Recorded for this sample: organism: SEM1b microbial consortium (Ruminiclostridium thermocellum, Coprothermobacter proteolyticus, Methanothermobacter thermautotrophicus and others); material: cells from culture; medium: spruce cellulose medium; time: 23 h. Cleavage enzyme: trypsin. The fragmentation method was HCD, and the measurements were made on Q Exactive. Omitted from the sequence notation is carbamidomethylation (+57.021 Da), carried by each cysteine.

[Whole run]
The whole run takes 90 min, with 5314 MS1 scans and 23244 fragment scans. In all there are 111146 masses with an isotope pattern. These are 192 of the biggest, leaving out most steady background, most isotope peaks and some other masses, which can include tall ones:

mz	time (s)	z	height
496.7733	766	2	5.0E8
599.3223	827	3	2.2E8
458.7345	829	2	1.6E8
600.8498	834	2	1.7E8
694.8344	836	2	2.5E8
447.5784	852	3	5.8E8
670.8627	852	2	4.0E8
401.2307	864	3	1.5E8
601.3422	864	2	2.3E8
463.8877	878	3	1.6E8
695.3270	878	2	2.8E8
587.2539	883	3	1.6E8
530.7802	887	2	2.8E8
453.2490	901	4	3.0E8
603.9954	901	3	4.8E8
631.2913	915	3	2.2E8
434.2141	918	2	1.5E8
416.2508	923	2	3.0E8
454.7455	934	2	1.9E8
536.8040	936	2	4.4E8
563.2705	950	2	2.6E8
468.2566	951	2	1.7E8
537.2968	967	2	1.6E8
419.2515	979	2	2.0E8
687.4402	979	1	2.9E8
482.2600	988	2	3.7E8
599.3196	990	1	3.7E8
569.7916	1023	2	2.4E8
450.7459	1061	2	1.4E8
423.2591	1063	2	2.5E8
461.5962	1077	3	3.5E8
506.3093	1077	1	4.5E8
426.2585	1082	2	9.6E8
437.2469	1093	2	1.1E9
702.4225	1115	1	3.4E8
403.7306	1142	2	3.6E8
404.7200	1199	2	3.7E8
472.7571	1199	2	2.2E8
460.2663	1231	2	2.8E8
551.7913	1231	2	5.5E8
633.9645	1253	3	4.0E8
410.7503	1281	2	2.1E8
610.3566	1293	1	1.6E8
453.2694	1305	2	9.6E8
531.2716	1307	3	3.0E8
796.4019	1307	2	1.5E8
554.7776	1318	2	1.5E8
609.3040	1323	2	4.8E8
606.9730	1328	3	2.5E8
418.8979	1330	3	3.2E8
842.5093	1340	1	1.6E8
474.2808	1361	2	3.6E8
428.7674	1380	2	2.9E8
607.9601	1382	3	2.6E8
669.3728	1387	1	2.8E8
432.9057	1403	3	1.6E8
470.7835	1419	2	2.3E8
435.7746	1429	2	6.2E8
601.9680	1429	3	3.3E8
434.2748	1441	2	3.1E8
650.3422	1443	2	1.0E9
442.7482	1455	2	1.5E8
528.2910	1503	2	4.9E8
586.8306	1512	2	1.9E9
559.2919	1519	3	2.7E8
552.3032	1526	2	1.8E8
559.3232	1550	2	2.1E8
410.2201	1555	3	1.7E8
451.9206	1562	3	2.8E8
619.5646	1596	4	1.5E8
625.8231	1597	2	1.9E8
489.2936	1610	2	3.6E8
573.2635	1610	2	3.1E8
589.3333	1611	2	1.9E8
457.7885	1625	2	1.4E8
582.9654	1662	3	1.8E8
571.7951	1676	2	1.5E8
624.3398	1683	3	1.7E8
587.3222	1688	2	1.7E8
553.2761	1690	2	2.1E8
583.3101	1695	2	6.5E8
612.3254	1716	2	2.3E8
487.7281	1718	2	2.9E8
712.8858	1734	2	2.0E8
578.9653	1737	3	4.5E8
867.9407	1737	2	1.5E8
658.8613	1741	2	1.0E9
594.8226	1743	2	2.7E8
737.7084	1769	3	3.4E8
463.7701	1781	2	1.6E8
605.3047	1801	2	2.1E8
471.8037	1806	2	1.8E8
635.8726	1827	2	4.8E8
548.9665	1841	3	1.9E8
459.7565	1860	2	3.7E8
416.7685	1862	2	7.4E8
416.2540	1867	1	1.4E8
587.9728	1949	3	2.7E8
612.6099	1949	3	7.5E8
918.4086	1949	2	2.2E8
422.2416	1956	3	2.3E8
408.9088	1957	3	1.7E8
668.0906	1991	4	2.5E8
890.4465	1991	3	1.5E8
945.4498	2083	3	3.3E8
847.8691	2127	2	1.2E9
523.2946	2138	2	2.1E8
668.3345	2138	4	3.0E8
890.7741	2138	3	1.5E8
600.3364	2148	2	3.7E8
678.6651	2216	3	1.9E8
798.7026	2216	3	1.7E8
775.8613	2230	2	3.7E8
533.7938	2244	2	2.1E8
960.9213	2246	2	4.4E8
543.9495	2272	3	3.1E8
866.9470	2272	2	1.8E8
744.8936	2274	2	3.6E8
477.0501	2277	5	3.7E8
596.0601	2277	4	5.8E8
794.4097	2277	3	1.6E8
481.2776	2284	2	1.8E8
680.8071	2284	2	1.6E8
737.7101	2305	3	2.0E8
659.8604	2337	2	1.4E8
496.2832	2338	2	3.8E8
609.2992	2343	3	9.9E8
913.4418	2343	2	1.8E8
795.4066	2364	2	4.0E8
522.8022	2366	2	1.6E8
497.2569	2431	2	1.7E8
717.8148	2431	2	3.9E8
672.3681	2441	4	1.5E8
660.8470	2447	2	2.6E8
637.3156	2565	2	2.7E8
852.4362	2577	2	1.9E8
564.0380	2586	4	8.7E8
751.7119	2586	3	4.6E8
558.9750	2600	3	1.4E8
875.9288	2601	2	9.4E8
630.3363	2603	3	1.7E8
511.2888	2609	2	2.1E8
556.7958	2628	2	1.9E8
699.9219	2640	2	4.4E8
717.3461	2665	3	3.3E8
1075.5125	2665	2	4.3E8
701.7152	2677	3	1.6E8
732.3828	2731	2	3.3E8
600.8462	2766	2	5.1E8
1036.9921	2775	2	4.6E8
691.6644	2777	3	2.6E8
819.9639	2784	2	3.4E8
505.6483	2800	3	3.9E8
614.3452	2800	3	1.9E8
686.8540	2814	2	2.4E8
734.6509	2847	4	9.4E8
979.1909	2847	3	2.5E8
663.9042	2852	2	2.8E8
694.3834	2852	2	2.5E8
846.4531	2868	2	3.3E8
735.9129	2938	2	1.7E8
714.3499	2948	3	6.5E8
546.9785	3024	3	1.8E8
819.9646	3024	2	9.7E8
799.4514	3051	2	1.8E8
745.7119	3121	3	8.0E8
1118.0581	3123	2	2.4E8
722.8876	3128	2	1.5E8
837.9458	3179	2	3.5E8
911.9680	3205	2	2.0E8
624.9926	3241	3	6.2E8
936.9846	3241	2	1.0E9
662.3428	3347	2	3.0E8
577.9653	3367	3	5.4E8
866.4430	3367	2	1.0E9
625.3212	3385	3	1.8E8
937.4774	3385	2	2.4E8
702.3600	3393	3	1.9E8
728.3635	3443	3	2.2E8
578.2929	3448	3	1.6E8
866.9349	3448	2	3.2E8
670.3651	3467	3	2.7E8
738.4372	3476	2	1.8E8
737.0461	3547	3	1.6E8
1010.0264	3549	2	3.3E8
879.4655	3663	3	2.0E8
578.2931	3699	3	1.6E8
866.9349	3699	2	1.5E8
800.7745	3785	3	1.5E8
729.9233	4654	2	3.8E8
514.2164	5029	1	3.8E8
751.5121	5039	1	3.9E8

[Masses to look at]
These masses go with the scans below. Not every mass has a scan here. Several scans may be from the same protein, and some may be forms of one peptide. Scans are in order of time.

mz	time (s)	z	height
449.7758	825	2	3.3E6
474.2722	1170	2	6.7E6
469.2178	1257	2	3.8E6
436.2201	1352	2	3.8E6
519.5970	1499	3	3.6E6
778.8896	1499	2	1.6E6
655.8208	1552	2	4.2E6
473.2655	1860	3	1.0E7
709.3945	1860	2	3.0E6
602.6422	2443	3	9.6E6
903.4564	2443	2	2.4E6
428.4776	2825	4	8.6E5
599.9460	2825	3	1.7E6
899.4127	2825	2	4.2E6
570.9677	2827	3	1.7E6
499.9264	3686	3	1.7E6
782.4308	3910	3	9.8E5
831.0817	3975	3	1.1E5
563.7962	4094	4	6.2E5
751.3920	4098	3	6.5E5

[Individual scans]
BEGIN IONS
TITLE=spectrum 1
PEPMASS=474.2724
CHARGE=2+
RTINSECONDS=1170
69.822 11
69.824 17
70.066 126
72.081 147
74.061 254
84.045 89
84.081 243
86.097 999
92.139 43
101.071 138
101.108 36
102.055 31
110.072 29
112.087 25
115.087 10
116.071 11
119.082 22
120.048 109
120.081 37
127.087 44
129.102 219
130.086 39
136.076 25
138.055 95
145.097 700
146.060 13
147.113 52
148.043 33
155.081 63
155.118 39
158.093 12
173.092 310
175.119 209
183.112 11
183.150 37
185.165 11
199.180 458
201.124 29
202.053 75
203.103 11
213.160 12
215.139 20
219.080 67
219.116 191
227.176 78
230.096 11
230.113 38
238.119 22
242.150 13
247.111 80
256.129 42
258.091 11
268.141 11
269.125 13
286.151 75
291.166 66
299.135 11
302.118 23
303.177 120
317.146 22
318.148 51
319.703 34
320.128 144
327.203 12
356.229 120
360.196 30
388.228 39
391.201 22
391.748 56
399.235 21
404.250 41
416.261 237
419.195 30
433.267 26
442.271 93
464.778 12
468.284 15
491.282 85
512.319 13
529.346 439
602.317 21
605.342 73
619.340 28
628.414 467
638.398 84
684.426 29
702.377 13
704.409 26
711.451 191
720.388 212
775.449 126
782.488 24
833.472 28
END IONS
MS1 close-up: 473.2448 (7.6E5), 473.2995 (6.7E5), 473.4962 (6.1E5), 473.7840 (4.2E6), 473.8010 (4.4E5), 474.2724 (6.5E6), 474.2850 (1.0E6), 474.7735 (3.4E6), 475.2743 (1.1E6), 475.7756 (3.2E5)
Top hit: TAM(ox)VLIQR 99%
Ions assigned: 72.08 -> imm. V | 74.06 -> a1 | 84.05 -> imm. Q-NH3 | 86.10 -> imm. L/I | 101.07 -> imm. Q | 112.09 -> imm. R-NH3 | 145.10 -> a2 | 155.08 -> b2-H2O | 158.09 -> y1-NH3 | 173.09 -> b2 | 175.12 -> y1 | 185.17 -> VL-CO internal | 213.16 -> VL internal | 219.08 -> AM(ox) internal | 219.12 -> M(ox)V-CO internal | 242.15 -> IQ internal | 247.11 -> M(ox)V internal | 256.13 -> b3-CH4SO | 286.15 -> y2-NH3 | 302.12 -> b3-H2O | 303.18 -> y2 | 318.15 -> AM(ox)V internal | 320.13 -> b3 | 356.23 -> y6-CH4SO(2+) | 360.20 -> M(ox)VL internal | 388.23 -> y6(2+) | 391.20 -> a4 | 399.24 -> y3-NH3 | 416.26 -> y3 | 419.20 -> b4 | 442.27 -> prec-CH4SO(2+) | 468.28 -> b5-CH4SO | 512.32 -> y4-NH3 | 529.35 -> y4 | 628.41 -> y5 | 711.45 -> y6-CH4SO | 775.45 -> y6 | 782.49 -> y7-CH4SO
Likely also present: LITQSLGSK (2+, m/z 473.78): 147.11 -> y1 | 227.18 -> b2 | 291.17 -> y3 | 404.25 -> y4 | 491.28 -> y5 | 619.34 -> y6 | 720.39 -> y7 | 833.47 -> y8

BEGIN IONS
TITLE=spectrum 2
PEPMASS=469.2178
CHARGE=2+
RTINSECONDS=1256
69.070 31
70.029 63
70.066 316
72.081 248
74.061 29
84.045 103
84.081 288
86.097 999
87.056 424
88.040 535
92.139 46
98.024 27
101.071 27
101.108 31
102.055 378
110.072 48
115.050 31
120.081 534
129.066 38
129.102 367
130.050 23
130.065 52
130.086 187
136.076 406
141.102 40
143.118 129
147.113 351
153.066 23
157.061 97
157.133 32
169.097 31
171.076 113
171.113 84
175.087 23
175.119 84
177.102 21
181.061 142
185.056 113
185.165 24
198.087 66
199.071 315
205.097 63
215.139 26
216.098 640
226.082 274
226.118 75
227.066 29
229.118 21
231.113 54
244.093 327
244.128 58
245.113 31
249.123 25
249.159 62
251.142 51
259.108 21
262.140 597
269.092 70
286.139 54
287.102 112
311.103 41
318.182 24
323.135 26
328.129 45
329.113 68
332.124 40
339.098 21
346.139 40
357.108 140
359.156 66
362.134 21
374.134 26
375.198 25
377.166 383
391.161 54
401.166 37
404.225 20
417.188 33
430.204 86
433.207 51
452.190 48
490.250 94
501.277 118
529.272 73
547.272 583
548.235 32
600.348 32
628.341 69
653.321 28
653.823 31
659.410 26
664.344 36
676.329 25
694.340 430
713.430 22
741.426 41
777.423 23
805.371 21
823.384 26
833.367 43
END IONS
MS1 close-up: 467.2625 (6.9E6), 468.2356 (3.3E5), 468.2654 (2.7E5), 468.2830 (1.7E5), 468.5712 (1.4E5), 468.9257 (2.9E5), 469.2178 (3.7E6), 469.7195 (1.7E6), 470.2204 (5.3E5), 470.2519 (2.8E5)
Top hit: NEFGIDDK 99%
Ions assigned: 84.05 -> imm. E-H2O | 84.08 -> imm. K-NH3 | 86.10 -> imm. L/I | 87.06 -> a1 | 88.04 -> imm. D | 101.11 -> imm. K | 102.06 -> imm. E | 120.08 -> imm. F | 129.10 -> y1-H2O | 130.09 -> y1-NH3 | 143.12 -> GI-CO internal | 147.11 -> y1 | 171.11 -> GI internal | 177.10 -> FG-CO internal | 205.10 -> FG internal | 216.10 -> a2 | 226.08 -> b2-H2O | 227.07 -> b2-NH3 | 229.12 -> ID internal | 244.09 -> b2 | 244.13 -> y2-H2O | 245.11 -> y2-NH3 | 262.14 -> y2 | 286.14 -> GID internal | 318.18 -> FGI internal | 359.16 -> y3-H2O | 374.13 -> b3-NH3 | 377.17 -> y3 | 391.16 -> b3 | 401.17 -> GIDD internal | 433.21 -> FGID internal | 490.25 -> y4 | 547.27 -> y5 | 676.33 -> y6-H2O | 694.34 -> y6 | 805.37 -> y7-H2O | 823.38 -> y7

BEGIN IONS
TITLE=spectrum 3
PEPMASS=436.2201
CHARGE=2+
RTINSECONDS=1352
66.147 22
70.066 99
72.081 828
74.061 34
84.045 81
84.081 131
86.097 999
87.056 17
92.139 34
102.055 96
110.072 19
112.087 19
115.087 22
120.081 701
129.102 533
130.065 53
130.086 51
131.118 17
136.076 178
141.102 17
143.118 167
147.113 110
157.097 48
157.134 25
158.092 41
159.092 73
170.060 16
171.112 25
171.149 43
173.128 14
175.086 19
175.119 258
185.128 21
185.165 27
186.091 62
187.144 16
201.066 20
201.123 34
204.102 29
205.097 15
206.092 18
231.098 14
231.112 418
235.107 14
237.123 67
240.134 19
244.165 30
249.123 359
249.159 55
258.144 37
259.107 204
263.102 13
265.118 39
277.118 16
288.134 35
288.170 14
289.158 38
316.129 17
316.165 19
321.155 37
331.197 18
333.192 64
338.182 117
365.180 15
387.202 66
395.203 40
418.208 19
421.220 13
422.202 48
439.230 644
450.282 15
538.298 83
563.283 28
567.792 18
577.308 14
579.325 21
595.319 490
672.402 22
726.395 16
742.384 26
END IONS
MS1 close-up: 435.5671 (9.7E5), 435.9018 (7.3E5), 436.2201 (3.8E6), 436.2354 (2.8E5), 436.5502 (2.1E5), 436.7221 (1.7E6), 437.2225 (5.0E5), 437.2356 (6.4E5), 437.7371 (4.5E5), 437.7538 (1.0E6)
Top hit: EFGVTYR 99%
Ions assigned: 72.08 -> imm. V | 74.06 -> imm. T | 84.05 -> imm. E-H2O | 102.06 -> a1 | 112.09 -> imm. R-NH3 | 120.08 -> imm. F | 129.10 -> GV-CO internal | 136.08 -> imm. Y | 157.10 -> GV internal | 158.09 -> y1-NH3 | 173.13 -> VT-CO internal | 175.12 -> y1 | 201.12 -> VT internal | 205.10 -> FG internal | 237.12 -> TY-CO internal | 240.13 -> GVT-H2O internal | 249.12 -> a2 | 258.14 -> GVT internal | 259.11 -> b2-H2O | 265.12 -> TY internal | 277.12 -> b2 | 289.16 -> y5-H2O(2+) | 316.13 -> b3-H2O | 321.16 -> y2-NH3 | 338.18 -> y2 | 421.22 -> y3-H2O | 422.20 -> y3-NH3 | 439.23 -> y3 | 538.30 -> y4 | 577.31 -> y5-H2O | 595.32 -> y5 | 742.38 -> y6

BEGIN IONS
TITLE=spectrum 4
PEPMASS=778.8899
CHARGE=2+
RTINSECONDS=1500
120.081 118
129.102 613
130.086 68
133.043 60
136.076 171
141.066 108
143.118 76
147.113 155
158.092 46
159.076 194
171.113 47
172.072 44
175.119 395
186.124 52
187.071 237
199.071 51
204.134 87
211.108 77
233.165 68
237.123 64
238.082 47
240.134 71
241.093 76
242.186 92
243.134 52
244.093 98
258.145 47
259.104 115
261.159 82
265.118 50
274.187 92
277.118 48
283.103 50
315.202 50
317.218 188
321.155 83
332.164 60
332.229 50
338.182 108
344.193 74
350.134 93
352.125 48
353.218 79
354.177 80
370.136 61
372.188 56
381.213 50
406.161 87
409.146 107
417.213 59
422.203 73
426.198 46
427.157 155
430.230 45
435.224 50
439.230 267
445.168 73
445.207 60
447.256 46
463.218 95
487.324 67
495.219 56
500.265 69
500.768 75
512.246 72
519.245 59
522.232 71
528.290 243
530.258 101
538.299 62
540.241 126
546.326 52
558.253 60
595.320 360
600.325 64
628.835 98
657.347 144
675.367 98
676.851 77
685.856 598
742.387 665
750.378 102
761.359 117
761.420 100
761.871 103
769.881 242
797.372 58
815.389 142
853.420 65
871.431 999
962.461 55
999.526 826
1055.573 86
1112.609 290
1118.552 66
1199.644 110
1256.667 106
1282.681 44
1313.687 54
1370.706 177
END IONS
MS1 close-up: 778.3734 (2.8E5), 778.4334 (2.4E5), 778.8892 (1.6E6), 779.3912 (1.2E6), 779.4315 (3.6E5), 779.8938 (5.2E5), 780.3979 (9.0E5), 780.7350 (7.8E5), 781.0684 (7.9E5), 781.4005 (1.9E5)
Compared with scan 3, the neutral mass is about 685.34 Da heavier. Shared peaks include that scan's y1, y2, y3, y4, y5 and y6. Shifted by that mass: scan 3's b2 to 962.46 (b10 here).
Top hit: GEGGGSLKEFGVTYR 99%
Ions assigned: 120.08 -> imm. F | 136.08 -> imm. Y | 158.09 -> y1-NH3 | 159.08 -> a2 | 172.07 -> GGG internal | 175.12 -> y1 | 187.07 -> b2 | 237.12 -> TY-CO internal | 240.13 -> KE-H2O internal | 242.19 -> LK internal | 244.09 -> b3 | 258.15 -> KE internal | 259.10 -> GGGS internal | 265.12 -> TY internal | 277.12 -> EF internal | 283.10 -> b4-H2O | 321.16 -> y2-NH3 | 338.18 -> y2 | 422.20 -> y3-NH3 | 427.16 -> b6-H2O | 439.23 -> y3 | 445.17 -> b6 | 500.27 -> y8(2+) | 500.77 -> y8(2+) isotope | 530.26 -> a7 | 538.30 -> y4 | 540.24 -> b7-H2O | 558.25 -> b7 | 595.32 -> y5 | 600.33 -> y10(2+) | 628.84 -> y11(2+) | 657.35 -> y12(2+) | 676.85 -> y13-H2O(2+) | 685.86 -> y13(2+) | 742.39 -> y6 | 750.38 -> y14(2+) | 769.88 -> prec-H2O(2+) | 797.37 -> b9-H2O | 815.39 -> b9 | 853.42 -> y7-H2O | 871.43 -> y7 | 962.46 -> b10 | 999.53 -> y8 | 1112.61 -> y9 | 1118.55 -> b12 | 1199.64 -> y10 | 1256.67 -> y11 | 1313.69 -> y12 | 1370.71 -> y13

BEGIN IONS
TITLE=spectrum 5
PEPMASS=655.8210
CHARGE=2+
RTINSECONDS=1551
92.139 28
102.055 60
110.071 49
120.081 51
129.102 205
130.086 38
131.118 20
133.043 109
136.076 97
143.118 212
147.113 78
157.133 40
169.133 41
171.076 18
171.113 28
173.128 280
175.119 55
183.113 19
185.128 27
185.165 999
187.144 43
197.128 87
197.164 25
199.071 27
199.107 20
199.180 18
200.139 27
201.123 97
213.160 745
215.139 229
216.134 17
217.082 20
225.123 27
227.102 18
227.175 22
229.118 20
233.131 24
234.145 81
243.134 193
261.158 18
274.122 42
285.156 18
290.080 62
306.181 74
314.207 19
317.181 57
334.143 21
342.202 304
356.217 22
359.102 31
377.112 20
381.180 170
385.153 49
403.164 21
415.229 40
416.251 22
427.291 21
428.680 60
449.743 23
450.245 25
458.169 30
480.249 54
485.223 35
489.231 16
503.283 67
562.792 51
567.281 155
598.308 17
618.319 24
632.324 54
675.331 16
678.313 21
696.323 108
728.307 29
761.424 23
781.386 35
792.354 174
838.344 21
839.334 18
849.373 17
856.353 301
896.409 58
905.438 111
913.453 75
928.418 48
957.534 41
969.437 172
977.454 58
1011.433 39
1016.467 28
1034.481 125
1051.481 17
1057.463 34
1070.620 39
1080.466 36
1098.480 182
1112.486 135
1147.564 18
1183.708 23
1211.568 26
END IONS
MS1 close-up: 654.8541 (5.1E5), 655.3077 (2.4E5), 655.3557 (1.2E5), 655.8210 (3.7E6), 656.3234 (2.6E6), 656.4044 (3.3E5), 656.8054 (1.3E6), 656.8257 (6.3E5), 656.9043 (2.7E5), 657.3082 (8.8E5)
Top hit: VLEICESVM(ox)SK 99%
Ions assigned: 102.06 -> imm. E | 129.10 -> y1-H2O | 130.09 -> y1-NH3 | 133.04 -> imm. C(cam) | 147.11 -> y1 | 185.17 -> a2 | 199.07 -> ES-H2O internal | 213.16 -> b2 | 215.14 -> LE-CO internal | 216.13 -> y2-H2O | 217.08 -> ES internal | 225.12 -> LE-H2O internal | 234.15 -> y2 | 243.13 -> LE internal | 274.12 -> IC internal | 290.08 -> CE internal | 314.21 -> a3 | 317.18 -> y3-CH4SO | 334.14 -> SVM(ox) internal | 342.20 -> b3 | 356.22 -> LEI internal | 359.10 -> CES-H2O internal | 377.11 -> CES internal | 381.18 -> y3 | 385.15 -> EIC-H2O internal | 403.16 -> EIC internal | 416.25 -> y4-CH4SO | 428.68 -> y7(2+) | 480.25 -> y4 | 485.22 -> y8(2+) | 503.28 -> y5-CH4SO | 567.28 -> y5 | 632.32 -> y6-CH4SO | 678.31 -> y6-H2O | 696.32 -> y6 | 792.35 -> y7-CH4SO | 838.34 -> y7-H2O | 839.33 -> y7-NH3 | 856.35 -> y7 | 905.44 -> y8-CH4SO | 969.44 -> y8 | 1034.48 -> y9-CH4SO | 1080.47 -> y9-H2O | 1098.48 -> y9 | 1147.56 -> y10-CH4SO | 1211.57 -> y10
Likely also present: SITDDYDNTLR (2+, m/z 656.81): 175.12 -> y1 | 201.12 -> b2 | 618.32 -> y5 | 781.39 -> y6 | 896.41 -> y7 | 1011.43 -> y8 | 1112.49 -> y9

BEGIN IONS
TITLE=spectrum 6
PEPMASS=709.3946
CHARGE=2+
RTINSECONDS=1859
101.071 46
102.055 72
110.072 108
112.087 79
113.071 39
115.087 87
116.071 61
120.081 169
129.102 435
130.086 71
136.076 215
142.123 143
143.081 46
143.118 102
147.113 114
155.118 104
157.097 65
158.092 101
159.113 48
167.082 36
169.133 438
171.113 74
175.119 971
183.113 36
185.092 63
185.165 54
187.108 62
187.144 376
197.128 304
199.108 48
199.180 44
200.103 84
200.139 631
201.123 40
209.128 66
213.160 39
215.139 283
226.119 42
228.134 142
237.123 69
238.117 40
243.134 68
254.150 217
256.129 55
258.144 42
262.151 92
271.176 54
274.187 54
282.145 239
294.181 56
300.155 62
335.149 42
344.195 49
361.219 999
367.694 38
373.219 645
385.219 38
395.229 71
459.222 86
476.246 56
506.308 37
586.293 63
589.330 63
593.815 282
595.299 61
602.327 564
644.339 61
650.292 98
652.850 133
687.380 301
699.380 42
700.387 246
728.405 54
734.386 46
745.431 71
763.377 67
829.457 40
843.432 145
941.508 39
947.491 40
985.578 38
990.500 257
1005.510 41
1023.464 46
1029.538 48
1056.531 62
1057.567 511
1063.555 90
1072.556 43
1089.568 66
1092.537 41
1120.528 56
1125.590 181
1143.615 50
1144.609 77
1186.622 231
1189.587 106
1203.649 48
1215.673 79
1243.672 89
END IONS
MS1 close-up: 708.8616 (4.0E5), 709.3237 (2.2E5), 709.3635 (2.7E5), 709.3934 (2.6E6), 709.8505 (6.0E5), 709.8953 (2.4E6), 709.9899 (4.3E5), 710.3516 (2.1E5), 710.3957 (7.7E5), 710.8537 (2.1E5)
Top hit: ITPVFDRIDSVR 99%
Ions assigned: 112.09 -> imm. R-NH3 | 120.08 -> imm. F | 158.09 -> y1-NH3 | 159.11 -> SV-CO internal | 171.11 -> TP-CO internal | 175.12 -> y1 | 187.11 -> SV internal | 187.14 -> a2 | 197.13 -> b2-H2O | 199.11 -> TP internal | 215.14 -> b2 | 274.19 -> y2 | 294.18 -> b3-H2O | 344.20 -> y3-NH3 | 361.22 -> y3 | 373.22 -> y6(2+) | 385.22 -> DRI internal | 459.22 -> y4-NH3 | 476.25 -> y4 | 589.33 -> y5 | 593.82 -> y10-NH3(2+) | 602.33 -> y10(2+) | 644.34 -> y11-NH3(2+) | 652.85 -> y11(2+) | 700.39 -> prec-H2O(2+) | 728.41 -> y6-NH3 | 745.43 -> y6 | 829.46 -> b7 | 843.43 -> y7-NH3 | 990.50 -> y8-NH3 | 1057.57 -> b9 | 1089.57 -> y9-NH3 | 1144.61 -> b10 | 1186.62 -> y10-NH3 | 1203.65 -> y10 | 1215.67 -> a11 | 1243.67 -> b11
Likely also present: AAGVDELIAEM(ox)QR (2+, m/z 709.85): 143.08 -> b2 | 200.10 -> b3 | 650.29 -> y5 | 763.38 -> y6 | 1005.51 -> y8 | 1120.53 -> y9

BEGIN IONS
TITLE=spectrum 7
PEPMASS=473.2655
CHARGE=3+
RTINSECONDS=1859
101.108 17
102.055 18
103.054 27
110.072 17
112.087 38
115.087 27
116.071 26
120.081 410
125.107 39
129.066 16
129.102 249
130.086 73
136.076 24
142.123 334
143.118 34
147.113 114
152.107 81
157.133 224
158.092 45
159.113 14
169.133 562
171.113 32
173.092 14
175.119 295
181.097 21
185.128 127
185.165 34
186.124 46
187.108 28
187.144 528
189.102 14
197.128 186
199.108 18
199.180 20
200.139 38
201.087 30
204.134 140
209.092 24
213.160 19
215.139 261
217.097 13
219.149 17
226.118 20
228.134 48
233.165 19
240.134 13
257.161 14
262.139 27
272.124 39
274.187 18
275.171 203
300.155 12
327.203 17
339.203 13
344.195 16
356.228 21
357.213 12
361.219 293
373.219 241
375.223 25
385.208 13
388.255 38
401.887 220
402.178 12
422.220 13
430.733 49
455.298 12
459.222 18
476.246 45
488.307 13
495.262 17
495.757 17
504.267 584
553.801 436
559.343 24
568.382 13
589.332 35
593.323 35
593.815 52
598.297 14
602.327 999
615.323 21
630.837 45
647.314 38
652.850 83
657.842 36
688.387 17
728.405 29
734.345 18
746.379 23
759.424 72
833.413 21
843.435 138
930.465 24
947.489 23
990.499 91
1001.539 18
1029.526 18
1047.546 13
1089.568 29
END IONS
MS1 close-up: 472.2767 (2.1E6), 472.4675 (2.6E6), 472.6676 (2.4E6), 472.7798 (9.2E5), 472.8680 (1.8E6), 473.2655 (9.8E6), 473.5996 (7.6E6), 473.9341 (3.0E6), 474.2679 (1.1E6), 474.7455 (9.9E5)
Same neutral mass as scan 6, at another charge and at about the same time. The peaks in common include that scan's y1, y2, y3, y4, y5, y6(2+), y10(2+) and y11(2+).
Top hit: ITPVFDRIDSVR 99%
Ions assigned: 112.09 -> imm. R-NH3 | 120.08 -> imm. F | 158.09 -> y1-NH3 | 159.11 -> SV-CO internal | 171.11 -> TP-CO internal | 175.12 -> y1 | 181.10 -> TP-H2O internal | 187.11 -> SV internal | 187.14 -> a2 | 197.13 -> b2-H2O | 199.11 -> TP internal | 215.14 -> b2 | 257.16 -> y2-NH3 | 274.19 -> y2 | 344.20 -> y3-NH3 | 361.22 -> y3 | 373.22 -> y6(2+) | 401.89 -> y10(3+) | 422.22 -> y7-NH3(2+) | 430.73 -> y7(2+) | 459.22 -> y4-NH3 | 476.25 -> y4 | 495.26 -> y8-H2O(2+) | 495.76 -> y8-NH3(2+) | 504.27 -> y8(2+) | 553.80 -> y9(2+) | 589.33 -> y5 | 593.32 -> y10-H2O(2+) | 593.82 -> y10-NH3(2+) | 602.33 -> y10(2+) | 615.32 -> PVFDR internal | 652.85 -> y11(2+) | 728.41 -> y6-NH3 | 843.44 -> y7-NH3 | 990.50 -> y8-NH3 | 1089.57 -> y9-NH3

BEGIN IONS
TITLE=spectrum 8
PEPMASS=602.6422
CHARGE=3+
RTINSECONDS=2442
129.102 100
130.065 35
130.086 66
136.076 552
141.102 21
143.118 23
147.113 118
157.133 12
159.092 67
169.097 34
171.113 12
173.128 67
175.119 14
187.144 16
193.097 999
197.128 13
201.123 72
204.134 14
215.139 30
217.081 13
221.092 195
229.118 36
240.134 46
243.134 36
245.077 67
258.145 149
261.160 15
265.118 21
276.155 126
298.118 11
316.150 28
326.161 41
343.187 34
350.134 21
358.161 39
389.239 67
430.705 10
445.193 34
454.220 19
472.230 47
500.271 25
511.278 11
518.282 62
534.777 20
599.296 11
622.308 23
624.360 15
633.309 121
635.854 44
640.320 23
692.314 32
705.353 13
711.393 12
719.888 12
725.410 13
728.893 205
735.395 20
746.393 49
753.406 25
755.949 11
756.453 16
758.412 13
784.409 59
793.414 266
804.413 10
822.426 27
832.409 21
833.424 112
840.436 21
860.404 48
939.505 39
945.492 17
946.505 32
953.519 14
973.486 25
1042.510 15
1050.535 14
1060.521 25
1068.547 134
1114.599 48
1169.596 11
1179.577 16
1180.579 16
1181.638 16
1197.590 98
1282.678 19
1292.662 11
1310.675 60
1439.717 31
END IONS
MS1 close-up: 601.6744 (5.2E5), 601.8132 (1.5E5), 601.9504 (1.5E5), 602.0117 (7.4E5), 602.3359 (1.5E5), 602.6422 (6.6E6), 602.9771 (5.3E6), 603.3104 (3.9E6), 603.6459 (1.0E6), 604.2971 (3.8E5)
Top hit: GYEWRPALSIDEIEK 99%
Ions assigned: 129.10 -> y1-H2O | 130.09 -> y1-NH3 | 136.08 -> imm. Y | 141.10 -> PA-CO internal | 147.11 -> y1 | 159.09 -> imm. W | 169.10 -> PA internal | 173.13 -> LS-CO internal | 193.10 -> a2 | 201.12 -> LS internal | 215.14 -> EI-CO internal | 217.08 -> DE-CO internal | 221.09 -> b2 | 229.12 -> ID internal | 243.13 -> EI internal | 245.08 -> DE internal | 258.15 -> y2-H2O | 276.16 -> y2 | 316.15 -> SID internal | 343.19 -> WR internal | 350.13 -> b3 | 358.16 -> IDE internal | 389.24 -> y3 | 430.71 -> b7(2+) | 445.19 -> SIDE internal | 454.22 -> EWR-H2O internal | 472.23 -> EWR internal | 500.27 -> y4-H2O | 511.28 -> WRPA internal | 518.28 -> y4 | 633.31 -> y5 | 635.85 -> y11(2+) | 692.31 -> b5 | 719.89 -> y12-H2O(2+) | 728.89 -> y12(2+) | 746.39 -> y6 | 784.41 -> y13-H2O(2+) | 793.41 -> y13(2+) | 832.41 -> a7 | 833.42 -> y7 | 860.40 -> b7 | 945.49 -> a8 | 946.51 -> y8 | 973.49 -> b8 | 1042.51 -> b9-H2O | 1060.52 -> b9 | 1114.60 -> y10

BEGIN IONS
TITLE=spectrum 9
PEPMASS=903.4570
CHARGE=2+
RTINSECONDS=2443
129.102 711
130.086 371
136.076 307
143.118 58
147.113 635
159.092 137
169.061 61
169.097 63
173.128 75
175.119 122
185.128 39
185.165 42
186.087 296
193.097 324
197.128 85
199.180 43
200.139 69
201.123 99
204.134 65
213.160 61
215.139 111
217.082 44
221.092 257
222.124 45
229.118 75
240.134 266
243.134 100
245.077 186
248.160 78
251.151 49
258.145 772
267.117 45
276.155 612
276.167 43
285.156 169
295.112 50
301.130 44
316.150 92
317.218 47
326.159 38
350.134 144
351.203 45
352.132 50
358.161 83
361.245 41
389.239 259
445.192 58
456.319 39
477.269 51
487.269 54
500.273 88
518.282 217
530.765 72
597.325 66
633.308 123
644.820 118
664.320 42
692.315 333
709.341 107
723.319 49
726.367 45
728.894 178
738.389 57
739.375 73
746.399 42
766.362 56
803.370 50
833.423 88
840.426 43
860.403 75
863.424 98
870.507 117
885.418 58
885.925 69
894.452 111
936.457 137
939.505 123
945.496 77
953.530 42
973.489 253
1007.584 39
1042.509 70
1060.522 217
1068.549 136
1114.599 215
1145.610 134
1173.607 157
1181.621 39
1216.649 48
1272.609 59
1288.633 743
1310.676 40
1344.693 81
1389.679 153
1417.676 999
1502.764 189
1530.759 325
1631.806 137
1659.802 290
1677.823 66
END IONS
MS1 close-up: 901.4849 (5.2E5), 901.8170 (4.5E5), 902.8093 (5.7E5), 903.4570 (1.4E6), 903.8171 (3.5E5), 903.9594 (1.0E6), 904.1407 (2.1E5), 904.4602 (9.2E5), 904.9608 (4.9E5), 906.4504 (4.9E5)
The same neutral mass as scan 8, at another charge and at about the same time. Recurring here: scan 8's y2, y3, y4, y5, y6, y7, y10 and y12(2+).
Top hit: GYEWRPALSIDEIEK 99%
Ions assigned: 129.10 -> y1-H2O | 130.09 -> y1-NH3 | 136.08 -> imm. Y | 147.11 -> y1 | 159.09 -> imm. W | 169.10 -> PA internal | 173.13 -> LS-CO internal | 185.13 -> AL internal | 193.10 -> a2 | 201.12 -> LS internal | 215.14 -> EI-CO internal | 217.08 -> DE-CO internal | 221.09 -> b2 | 229.12 -> ID internal | 243.13 -> EI internal | 245.08 -> DE internal | 258.15 -> y2-H2O | 276.16 -> y2 | 316.15 -> SID internal | 350.13 -> b3 | 358.16 -> IDE internal | 389.24 -> y3 | 445.19 -> SIDE internal | 500.27 -> y4-H2O | 518.28 -> y4 | 530.77 -> b9(2+) | 597.33 -> PALSID internal | 633.31 -> y5 | 644.82 -> b11(2+) | 664.32 -> a5 | 692.32 -> b5 | 709.34 -> b12(2+) | 728.89 -> y12(2+) | 746.40 -> y6 | 833.42 -> y7 | 860.40 -> b7 | 894.45 -> prec-H2O(2+) | 945.50 -> a8 | 973.49 -> b8 | 1042.51 -> b9-H2O | 1060.52 -> b9 | 1114.60 -> y10 | 1145.61 -> a10 | 1173.61 -> b10 | 1288.63 -> b11 | 1389.68 -> a12 | 1417.68 -> b12 | 1502.76 -> a13 | 1530.76 -> b13 | 1631.81 -> a14 | 1659.80 -> b14

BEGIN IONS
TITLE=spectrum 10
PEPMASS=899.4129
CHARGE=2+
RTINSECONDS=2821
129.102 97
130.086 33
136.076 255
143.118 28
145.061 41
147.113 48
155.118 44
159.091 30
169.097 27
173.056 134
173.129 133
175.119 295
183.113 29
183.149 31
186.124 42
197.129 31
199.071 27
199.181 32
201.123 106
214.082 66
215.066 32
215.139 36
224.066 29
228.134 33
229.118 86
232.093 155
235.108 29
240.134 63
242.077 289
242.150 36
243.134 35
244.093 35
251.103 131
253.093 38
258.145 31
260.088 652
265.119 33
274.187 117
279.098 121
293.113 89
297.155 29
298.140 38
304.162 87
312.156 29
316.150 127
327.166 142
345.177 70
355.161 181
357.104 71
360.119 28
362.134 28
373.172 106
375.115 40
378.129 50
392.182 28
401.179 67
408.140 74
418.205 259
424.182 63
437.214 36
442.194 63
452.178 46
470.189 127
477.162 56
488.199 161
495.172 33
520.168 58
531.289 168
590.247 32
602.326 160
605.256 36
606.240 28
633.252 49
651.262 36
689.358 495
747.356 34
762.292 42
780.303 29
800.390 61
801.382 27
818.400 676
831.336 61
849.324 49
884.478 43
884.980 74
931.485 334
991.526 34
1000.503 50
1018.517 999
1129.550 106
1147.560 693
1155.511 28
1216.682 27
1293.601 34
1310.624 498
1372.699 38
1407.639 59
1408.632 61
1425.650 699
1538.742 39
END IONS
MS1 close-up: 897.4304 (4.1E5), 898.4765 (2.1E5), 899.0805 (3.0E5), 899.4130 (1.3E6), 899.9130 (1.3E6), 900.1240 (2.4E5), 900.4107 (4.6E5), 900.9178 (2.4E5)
Top hit: DGSIDYESIESAINER 99%
Ions assigned: 136.08 -> imm. Y | 145.06 -> a2 | 173.06 -> b2 | 173.13 -> SI-CO internal | 175.12 -> y1 | 183.11 -> SI-H2O internal | 201.12 -> SI internal | 215.14 -> IE-CO internal | 228.13 -> IN internal | 229.12 -> ID internal | 232.09 -> a3 | 240.13 -> GSI-H2O internal | 242.08 -> b3-H2O | 243.13 -> IE internal | 244.09 -> NE internal | 251.10 -> DY-CO internal | 258.15 -> GSI internal | 260.09 -> b3 | 265.12 -> YE-CO internal | 279.10 -> DY internal | 293.11 -> YE internal | 298.14 -> SID-H2O internal | 304.16 -> y2 | 316.15 -> SID internal | 345.18 -> a4 | 355.16 -> b4-H2O | 373.17 -> b4 | 392.18 -> IDY internal | 401.18 -> y3-NH3 | 408.14 -> DYE internal | 418.21 -> y3 | 470.19 -> b5-H2O | 488.20 -> b5 | 495.17 -> DYES internal | 531.29 -> y4 | 602.33 -> y5 | 633.25 -> b6-H2O | 651.26 -> b6 | 689.36 -> y6 | 762.29 -> b7-H2O | 780.30 -> b7 | 800.39 -> y7-H2O | 818.40 -> y7 | 849.32 -> b8-H2O | 931.49 -> y8 | 1000.50 -> y9-H2O | 1018.52 -> y9 | 1129.55 -> y10-H2O | 1147.56 -> y10 | 1293.60 -> y11-NH3 | 1310.62 -> y11 | 1407.64 -> y12-H2O | 1408.63 -> y12-NH3 | 1425.65 -> y12 | 1538.74 -> y13

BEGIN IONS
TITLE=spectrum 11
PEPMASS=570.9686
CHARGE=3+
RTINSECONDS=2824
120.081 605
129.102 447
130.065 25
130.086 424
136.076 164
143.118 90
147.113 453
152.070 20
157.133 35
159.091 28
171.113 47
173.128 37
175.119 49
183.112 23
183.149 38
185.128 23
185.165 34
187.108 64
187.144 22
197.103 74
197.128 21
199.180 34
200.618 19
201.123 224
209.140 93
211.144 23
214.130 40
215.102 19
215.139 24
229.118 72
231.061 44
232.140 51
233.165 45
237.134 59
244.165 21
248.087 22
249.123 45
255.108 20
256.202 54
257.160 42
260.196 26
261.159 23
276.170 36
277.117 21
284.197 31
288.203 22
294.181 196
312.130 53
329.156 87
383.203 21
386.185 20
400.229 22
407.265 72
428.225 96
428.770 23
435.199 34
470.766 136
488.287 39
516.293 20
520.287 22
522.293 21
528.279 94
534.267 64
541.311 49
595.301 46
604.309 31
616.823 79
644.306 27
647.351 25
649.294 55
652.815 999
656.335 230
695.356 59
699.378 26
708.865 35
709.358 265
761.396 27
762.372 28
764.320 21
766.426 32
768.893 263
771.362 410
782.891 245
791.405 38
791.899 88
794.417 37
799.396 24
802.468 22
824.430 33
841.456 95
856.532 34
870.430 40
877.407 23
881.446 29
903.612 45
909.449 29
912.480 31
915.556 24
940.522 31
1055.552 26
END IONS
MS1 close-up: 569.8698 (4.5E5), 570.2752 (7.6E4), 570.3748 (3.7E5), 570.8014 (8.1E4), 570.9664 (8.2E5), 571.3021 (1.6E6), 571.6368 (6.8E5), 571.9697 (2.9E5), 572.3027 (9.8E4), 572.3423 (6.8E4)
Top hit: GRDVLDDVYRDIFK 99%
Ions assigned: 120.08 -> imm. F | 129.10 -> y1-H2O | 130.09 -> y1-NH3 | 136.08 -> imm. Y | 147.11 -> y1 | 187.11 -> DV-CO internal | 197.10 -> b2-NH3 | 201.12 -> LD-CO internal | 214.13 -> b2 | 215.10 -> DV internal | 229.12 -> LD internal | 231.06 -> DD internal | 233.17 -> IF-CO internal | 261.16 -> IF internal | 276.17 -> y2-H2O | 294.18 -> y2 | 312.13 -> b3-NH3 | 329.16 -> b3 | 386.19 -> b7(2+) | 400.23 -> a4 | 407.27 -> y3 | 428.23 -> b4 | 435.20 -> YRD internal | 470.77 -> y7(2+) | 522.29 -> y4 | 528.28 -> y8(2+) | 534.27 -> DVYR internal | 541.31 -> b5 | 595.30 -> b10(2+) | 644.31 -> b11-NH3(2+) | 652.82 -> b11(2+) | 656.34 -> b6 | 709.36 -> b12(2+) | 771.36 -> b7 | 782.89 -> b13(2+) | 824.43 -> y6-NH3 | 841.46 -> y6 | 870.43 -> b8 | 940.52 -> y7 | 1055.55 -> y8

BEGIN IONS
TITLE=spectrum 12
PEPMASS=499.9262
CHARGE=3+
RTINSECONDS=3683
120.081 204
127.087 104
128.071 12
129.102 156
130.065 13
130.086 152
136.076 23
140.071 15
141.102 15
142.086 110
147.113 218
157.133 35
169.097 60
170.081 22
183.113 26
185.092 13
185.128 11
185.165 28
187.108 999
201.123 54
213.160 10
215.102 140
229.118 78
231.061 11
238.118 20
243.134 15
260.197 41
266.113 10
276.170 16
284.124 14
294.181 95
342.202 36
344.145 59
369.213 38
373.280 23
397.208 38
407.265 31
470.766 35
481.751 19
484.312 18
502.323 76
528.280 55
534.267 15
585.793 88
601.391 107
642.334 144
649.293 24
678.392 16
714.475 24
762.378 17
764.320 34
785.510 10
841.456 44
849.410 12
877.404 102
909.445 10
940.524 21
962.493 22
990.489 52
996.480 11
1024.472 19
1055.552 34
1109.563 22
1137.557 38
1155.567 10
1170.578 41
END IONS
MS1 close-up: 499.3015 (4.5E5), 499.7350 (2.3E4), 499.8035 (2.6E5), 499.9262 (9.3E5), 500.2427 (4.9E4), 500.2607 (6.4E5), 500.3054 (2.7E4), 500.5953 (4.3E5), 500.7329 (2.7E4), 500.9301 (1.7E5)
Compared with scan 11, this peptide measures about 213.13 Da lighter. Recurring here: scan 11's y1, y2, y3, y6, y7, y7(2+), y8 and y8(2+). Moved by the same mass: scan 11's b4 to 215.10 (b2 here).
Top hit: DVLDDVYRDIFK 99%
Ions assigned: 120.08 -> imm. F | 129.10 -> y1-H2O | 130.09 -> y1-NH3 | 136.08 -> imm. Y | 147.11 -> y1 | 185.17 -> VL-CO internal | 187.11 -> a2 | 201.12 -> LD-CO internal | 213.16 -> VL internal | 215.10 -> b2 | 229.12 -> LD internal | 231.06 -> DD internal | 276.17 -> y2-H2O | 294.18 -> y2 | 344.15 -> LDD internal | 407.27 -> y3 | 470.77 -> y7(2+) | 528.28 -> y8(2+) | 534.27 -> DVYR internal | 585.79 -> y9(2+) | 642.33 -> y10(2+) | 678.39 -> y5 | 841.46 -> y6 | 940.52 -> y7 | 1055.55 -> y8 | 1170.58 -> y9

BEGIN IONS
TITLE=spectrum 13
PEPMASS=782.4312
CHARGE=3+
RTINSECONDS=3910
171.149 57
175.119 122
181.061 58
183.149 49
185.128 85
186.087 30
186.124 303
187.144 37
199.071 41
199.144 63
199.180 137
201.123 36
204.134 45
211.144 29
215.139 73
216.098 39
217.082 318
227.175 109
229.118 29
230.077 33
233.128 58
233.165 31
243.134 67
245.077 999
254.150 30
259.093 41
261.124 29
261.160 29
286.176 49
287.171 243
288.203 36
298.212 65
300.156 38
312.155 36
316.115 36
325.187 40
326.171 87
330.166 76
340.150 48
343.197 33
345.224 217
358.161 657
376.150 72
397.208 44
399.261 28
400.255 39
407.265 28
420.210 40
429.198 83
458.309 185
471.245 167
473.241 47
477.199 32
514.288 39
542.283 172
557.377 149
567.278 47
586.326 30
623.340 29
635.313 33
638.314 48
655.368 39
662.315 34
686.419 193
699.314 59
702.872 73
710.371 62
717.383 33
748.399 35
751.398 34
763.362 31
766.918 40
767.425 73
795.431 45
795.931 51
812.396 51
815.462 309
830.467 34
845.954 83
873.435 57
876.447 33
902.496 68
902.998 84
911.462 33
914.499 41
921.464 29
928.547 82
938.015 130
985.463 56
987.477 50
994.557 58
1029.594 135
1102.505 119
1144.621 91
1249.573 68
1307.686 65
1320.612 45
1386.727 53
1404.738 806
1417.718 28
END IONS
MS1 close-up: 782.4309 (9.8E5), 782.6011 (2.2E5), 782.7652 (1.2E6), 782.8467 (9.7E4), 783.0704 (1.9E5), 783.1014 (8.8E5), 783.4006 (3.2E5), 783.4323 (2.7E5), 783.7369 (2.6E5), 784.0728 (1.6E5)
Top hit: DELLAITGKPYDTLEEVIGLR 99%
Ions assigned: 175.12 -> y1 | 185.13 -> LA internal | 186.12 -> GK internal | 187.14 -> IT-CO internal | 199.18 -> LL-CO internal | 201.12 -> EV-CO internal | 215.14 -> IT internal | 217.08 -> a2 | 227.18 -> LL internal | 229.12 -> EV internal | 233.13 -> PY-CO internal | 243.13 -> EL internal | 245.08 -> b2 | 259.09 -> EE internal | 261.12 -> PY internal | 286.18 -> AIT internal | 287.17 -> TGK internal | 288.20 -> y2 | 298.21 -> LLA internal | 330.17 -> a3 | 340.15 -> b3-H2O | 343.20 -> AITG internal | 345.22 -> y3 | 358.16 -> b3 | 376.15 -> PYD internal | 399.26 -> LAIT internal | 400.26 -> ITGK internal | 458.31 -> y4 | 471.25 -> b4 | 477.20 -> PYDT internal | 514.29 -> a5 | 542.28 -> b5 | 557.38 -> y5 | 655.37 -> b6 | 686.42 -> y6 | 702.87 -> y12(2+) | 766.92 -> y13(2+) | 767.43 -> y13(2+) isotope | 795.43 -> y14(2+) | 795.93 -> y14(2+) isotope | 815.46 -> y7 | 845.95 -> y15(2+) | 902.50 -> y16(2+) | 903.00 -> y16(2+) isotope | 928.55 -> y8 | 938.02 -> y17(2+) | 994.56 -> y18(2+) | 1029.59 -> y9 | 1144.62 -> y10 | 1307.69 -> y11 | 1386.73 -> y12-H2O | 1404.74 -> y12 | 1417.72 -> b13

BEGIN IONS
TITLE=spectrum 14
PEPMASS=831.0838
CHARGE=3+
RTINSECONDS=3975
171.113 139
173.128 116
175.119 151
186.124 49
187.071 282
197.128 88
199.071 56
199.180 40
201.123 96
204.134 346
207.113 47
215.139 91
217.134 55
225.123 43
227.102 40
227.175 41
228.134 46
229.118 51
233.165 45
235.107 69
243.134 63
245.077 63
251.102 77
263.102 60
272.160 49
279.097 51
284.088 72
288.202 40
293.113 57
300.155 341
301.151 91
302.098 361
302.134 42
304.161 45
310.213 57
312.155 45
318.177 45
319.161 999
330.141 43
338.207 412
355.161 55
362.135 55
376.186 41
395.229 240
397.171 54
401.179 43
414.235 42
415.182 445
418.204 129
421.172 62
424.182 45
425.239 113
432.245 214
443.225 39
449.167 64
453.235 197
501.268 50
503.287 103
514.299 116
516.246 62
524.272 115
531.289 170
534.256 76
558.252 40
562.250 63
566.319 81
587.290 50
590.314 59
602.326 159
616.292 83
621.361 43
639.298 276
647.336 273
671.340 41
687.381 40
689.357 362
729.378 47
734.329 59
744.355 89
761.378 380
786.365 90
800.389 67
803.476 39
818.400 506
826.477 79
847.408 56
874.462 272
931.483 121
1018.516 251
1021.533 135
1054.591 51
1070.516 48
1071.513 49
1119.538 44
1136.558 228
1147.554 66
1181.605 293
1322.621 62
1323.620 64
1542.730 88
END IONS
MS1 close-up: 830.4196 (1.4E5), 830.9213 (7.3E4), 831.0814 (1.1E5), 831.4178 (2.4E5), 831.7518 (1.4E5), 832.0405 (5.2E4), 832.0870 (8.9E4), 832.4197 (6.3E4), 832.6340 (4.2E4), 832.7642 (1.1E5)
Against scan 10, this peptide measures about 693.42 Da heavier. Shared peaks include scan 10's y3, y4, y5, y6, y7, y8, y9 and y10. Moved by the same mass: that scan's b5 to 1181.61 (b11 here).
Top hit: (pyro)-QLDLLKDGSIDYESIESAINER 98%
Ions assigned: 175.12 -> y1 | 197.13 -> a2 | 207.11 -> b2-H2O | 225.12 -> b2 | 272.16 -> SAI internal | 301.15 -> KDG internal | 304.16 -> y2 | 312.16 -> a3 | 401.18 -> y3-NH3 | 414.24 -> LKDG internal | 418.20 -> y3 | 425.24 -> a4 | 453.24 -> b4 | 531.29 -> y4 | 566.32 -> b5 | 602.33 -> y5 | 689.36 -> y6 | 800.39 -> y7-H2O | 818.40 -> y7 | 931.48 -> y8 | 1018.52 -> y9 | 1147.55 -> y10 | 1181.61 -> b11 | 1542.73 -> b14-H2O

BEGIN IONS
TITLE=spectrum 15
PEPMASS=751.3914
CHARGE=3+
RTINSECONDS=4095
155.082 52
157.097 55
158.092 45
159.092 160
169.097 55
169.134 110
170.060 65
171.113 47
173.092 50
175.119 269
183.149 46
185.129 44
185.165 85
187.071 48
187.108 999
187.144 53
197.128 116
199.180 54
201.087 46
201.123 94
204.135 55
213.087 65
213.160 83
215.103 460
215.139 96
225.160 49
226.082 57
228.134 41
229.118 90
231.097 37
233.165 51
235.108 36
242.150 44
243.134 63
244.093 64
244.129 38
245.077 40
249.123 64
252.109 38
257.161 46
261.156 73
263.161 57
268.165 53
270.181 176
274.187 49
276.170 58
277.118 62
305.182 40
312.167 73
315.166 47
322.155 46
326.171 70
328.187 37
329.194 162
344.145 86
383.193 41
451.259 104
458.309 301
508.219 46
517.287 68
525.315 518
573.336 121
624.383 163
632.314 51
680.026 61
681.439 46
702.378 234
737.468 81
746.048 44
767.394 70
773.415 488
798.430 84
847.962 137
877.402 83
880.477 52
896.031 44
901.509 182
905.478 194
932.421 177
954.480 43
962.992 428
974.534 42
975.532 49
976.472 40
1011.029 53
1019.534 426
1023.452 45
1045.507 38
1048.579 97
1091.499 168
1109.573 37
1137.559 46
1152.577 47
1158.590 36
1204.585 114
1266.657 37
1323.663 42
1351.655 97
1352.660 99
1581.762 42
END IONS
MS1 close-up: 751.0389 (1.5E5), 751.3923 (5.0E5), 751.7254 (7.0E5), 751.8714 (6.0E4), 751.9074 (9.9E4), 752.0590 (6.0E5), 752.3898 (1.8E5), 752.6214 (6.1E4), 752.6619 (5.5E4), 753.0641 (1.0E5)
Relative to scan 12, this peptide measures about 754.40 Da heavier. The peaks in common include that scan's b2. Shifted by that mass, divided by the ion's charge: that scan's y1 to 901.51 (y8 here), y2 to 1048.58 (y9 here), y7(2+) to 847.96 (y14(2+) here), y8(2+) to 905.48 (y15(2+) here), y9(2+) to 962.99 (y16(2+) here).
Top hit: DVLDDVYRDIFKAEDALVR 99%
Ions assigned: 158.09 -> y1-NH3 | 173.09 -> AE-CO internal | 175.12 -> y1 | 185.13 -> AL internal | 185.17 -> VL-CO internal | 187.07 -> DA internal | 187.11 -> a2 | 201.09 -> AE internal | 201.12 -> LD-CO internal | 213.16 -> VL internal | 215.10 -> b2 | 229.12 -> LD internal | 245.08 -> ED internal | 257.16 -> y2-NH3 | 274.19 -> y2 | 276.17 -> FK internal | 328.19 -> b3 | 344.15 -> LDD internal | 451.26 -> y8(2+) | 458.31 -> y4 | 573.34 -> y5 | 680.03 -> y17(3+) | 702.38 -> y6 | 773.42 -> y7 | 798.43 -> y13(2+) | 847.96 -> y14(2+) | 901.51 -> y8 | 905.48 -> y15(2+) | 954.48 -> y16-NH3(2+) | 962.99 -> y16(2+) | 976.47 -> b8 | 1011.03 -> y17-NH3(2+) | 1019.53 -> y17(2+) | 1048.58 -> y9 | 1091.50 -> b9 | 1204.59 -> b10 | 1323.66 -> a11 | 1351.66 -> b11 | 1352.66 -> b11 isotope

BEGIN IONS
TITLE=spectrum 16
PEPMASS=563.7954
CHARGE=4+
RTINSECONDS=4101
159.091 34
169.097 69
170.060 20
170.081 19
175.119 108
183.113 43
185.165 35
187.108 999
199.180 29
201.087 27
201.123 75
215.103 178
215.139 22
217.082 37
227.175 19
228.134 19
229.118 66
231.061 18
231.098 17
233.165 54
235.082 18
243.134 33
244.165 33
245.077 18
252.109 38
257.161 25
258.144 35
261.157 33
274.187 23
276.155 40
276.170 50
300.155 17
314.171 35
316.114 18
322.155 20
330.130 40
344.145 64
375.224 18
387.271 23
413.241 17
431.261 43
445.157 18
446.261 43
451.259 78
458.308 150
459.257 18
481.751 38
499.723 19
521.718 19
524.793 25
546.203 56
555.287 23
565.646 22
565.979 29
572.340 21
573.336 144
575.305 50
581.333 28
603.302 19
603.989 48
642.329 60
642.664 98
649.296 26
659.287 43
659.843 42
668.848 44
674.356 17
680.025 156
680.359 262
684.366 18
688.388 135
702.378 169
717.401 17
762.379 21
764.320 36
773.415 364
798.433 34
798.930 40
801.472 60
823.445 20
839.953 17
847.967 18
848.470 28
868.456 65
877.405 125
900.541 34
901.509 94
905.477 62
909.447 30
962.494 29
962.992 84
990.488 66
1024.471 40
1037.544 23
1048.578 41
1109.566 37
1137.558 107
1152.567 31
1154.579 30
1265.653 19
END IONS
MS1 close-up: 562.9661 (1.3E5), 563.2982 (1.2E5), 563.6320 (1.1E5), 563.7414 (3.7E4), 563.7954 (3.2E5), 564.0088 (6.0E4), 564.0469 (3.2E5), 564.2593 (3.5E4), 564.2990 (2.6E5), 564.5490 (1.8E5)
Same neutral mass as scan 15, at another charge and at about the same time. The peaks in common include that scan's y8, y8(2+), y9, y13(2+), y14(2+), y15(2+), y16(2+) and y17(3+).
Top hit: DVLDDVYRDIFKAEDALVR 99%
Ions assigned: 175.12 -> y1 | 187.11 -> a2 | 201.09 -> AE internal | 201.12 -> LD-CO internal | 215.10 -> b2 | 217.08 -> ED-CO internal | 229.12 -> LD internal | 231.06 -> DD internal | 245.08 -> ED internal | 257.16 -> y2-NH3 | 274.19 -> y2 | 276.17 -> FK internal | 300.16 -> DAL internal | 316.11 -> AED internal | 330.13 -> DDV internal | 344.15 -> LDD internal | 387.27 -> y3 | 451.26 -> y8(2+) | 458.31 -> y4 | 524.79 -> y9(2+) | 565.65 -> y14(3+) | 565.98 -> y14(3+) isotope | 573.34 -> y5 | 581.33 -> y10(2+) | 603.99 -> y15(3+) | 642.33 -> y16(3+) | 642.66 -> y16(3+) isotope | 680.03 -> y17(3+) | 680.36 -> y17(3+) isotope | 684.37 -> y6-H2O | 702.38 -> y6 | 773.42 -> y7 | 798.43 -> y13(2+) | 798.93 -> y13(2+) isotope | 847.97 -> y14(2+) | 848.47 -> y14(2+) isotope | 901.51 -> y8 | 905.48 -> y15(2+) | 962.99 -> y16(2+) | 1048.58 -> y9

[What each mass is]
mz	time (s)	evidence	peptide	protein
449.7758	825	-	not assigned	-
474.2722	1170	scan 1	TAM(ox)VLIQR	Aluminum resistance family protein (A3DDK0)
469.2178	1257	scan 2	NEFGIDDK	Aluminum resistance family protein (A3DDK0)
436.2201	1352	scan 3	EFGVTYR	Aluminum resistance family protein (A3DDK0)
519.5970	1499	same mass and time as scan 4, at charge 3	GEGGGSLKEFGVTYR	Aluminum resistance family protein (A3DDK0)
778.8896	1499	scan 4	GEGGGSLKEFGVTYR	Aluminum resistance family protein (A3DDK0)
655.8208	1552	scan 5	VLEICESVM(ox)SK	Aluminum resistance family protein (A3DDK0)
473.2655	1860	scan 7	ITPVFDRIDSVR	Aluminum resistance family protein (A3DDK0)
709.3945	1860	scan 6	ITPVFDRIDSVR	Aluminum resistance family protein (A3DDK0)
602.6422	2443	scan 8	GYEWRPALSIDEIEK	Aluminum resistance family protein (A3DDK0)
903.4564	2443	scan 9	GYEWRPALSIDEIEK	Aluminum resistance family protein (A3DDK0)
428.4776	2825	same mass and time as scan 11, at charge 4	GRDVLDDVYRDIFK	Aluminum resistance family protein (A3DDK0)
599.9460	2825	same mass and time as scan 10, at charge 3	DGSIDYESIESAINER	Aluminum resistance family protein (A3DDK0)
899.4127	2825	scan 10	DGSIDYESIESAINER	Aluminum resistance family protein (A3DDK0)
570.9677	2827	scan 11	GRDVLDDVYRDIFK	Aluminum resistance family protein (A3DDK0)
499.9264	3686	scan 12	DVLDDVYRDIFK	Aluminum resistance family protein (A3DDK0)
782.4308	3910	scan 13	DELLAITGKPYDTLEEVIGLR	Aluminum resistance family protein (A3DDK0)
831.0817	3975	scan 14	(pyro)-QLDLLKDGSIDYESIESAINER	Aluminum resistance family protein (A3DDK0)
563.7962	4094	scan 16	DVLDDVYRDIFKAEDALVR	Aluminum resistance family protein (A3DDK0)
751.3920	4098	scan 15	DVLDDVYRDIFKAEDALVR	Aluminum resistance family protein (A3DDK0)

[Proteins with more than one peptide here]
- Scans 1, 2, 3, 4, 5, 6, 7, 8, 9, 10, 11, 12, 13, 14, 15 and 16: 13 peptides of Aluminum resistance family protein (Cthe_0794, A3DDK0, Acetivibrio thermocellus). These scans cover residues 11-41, 74-94, 116-181 and 184-198 of its 430 residues.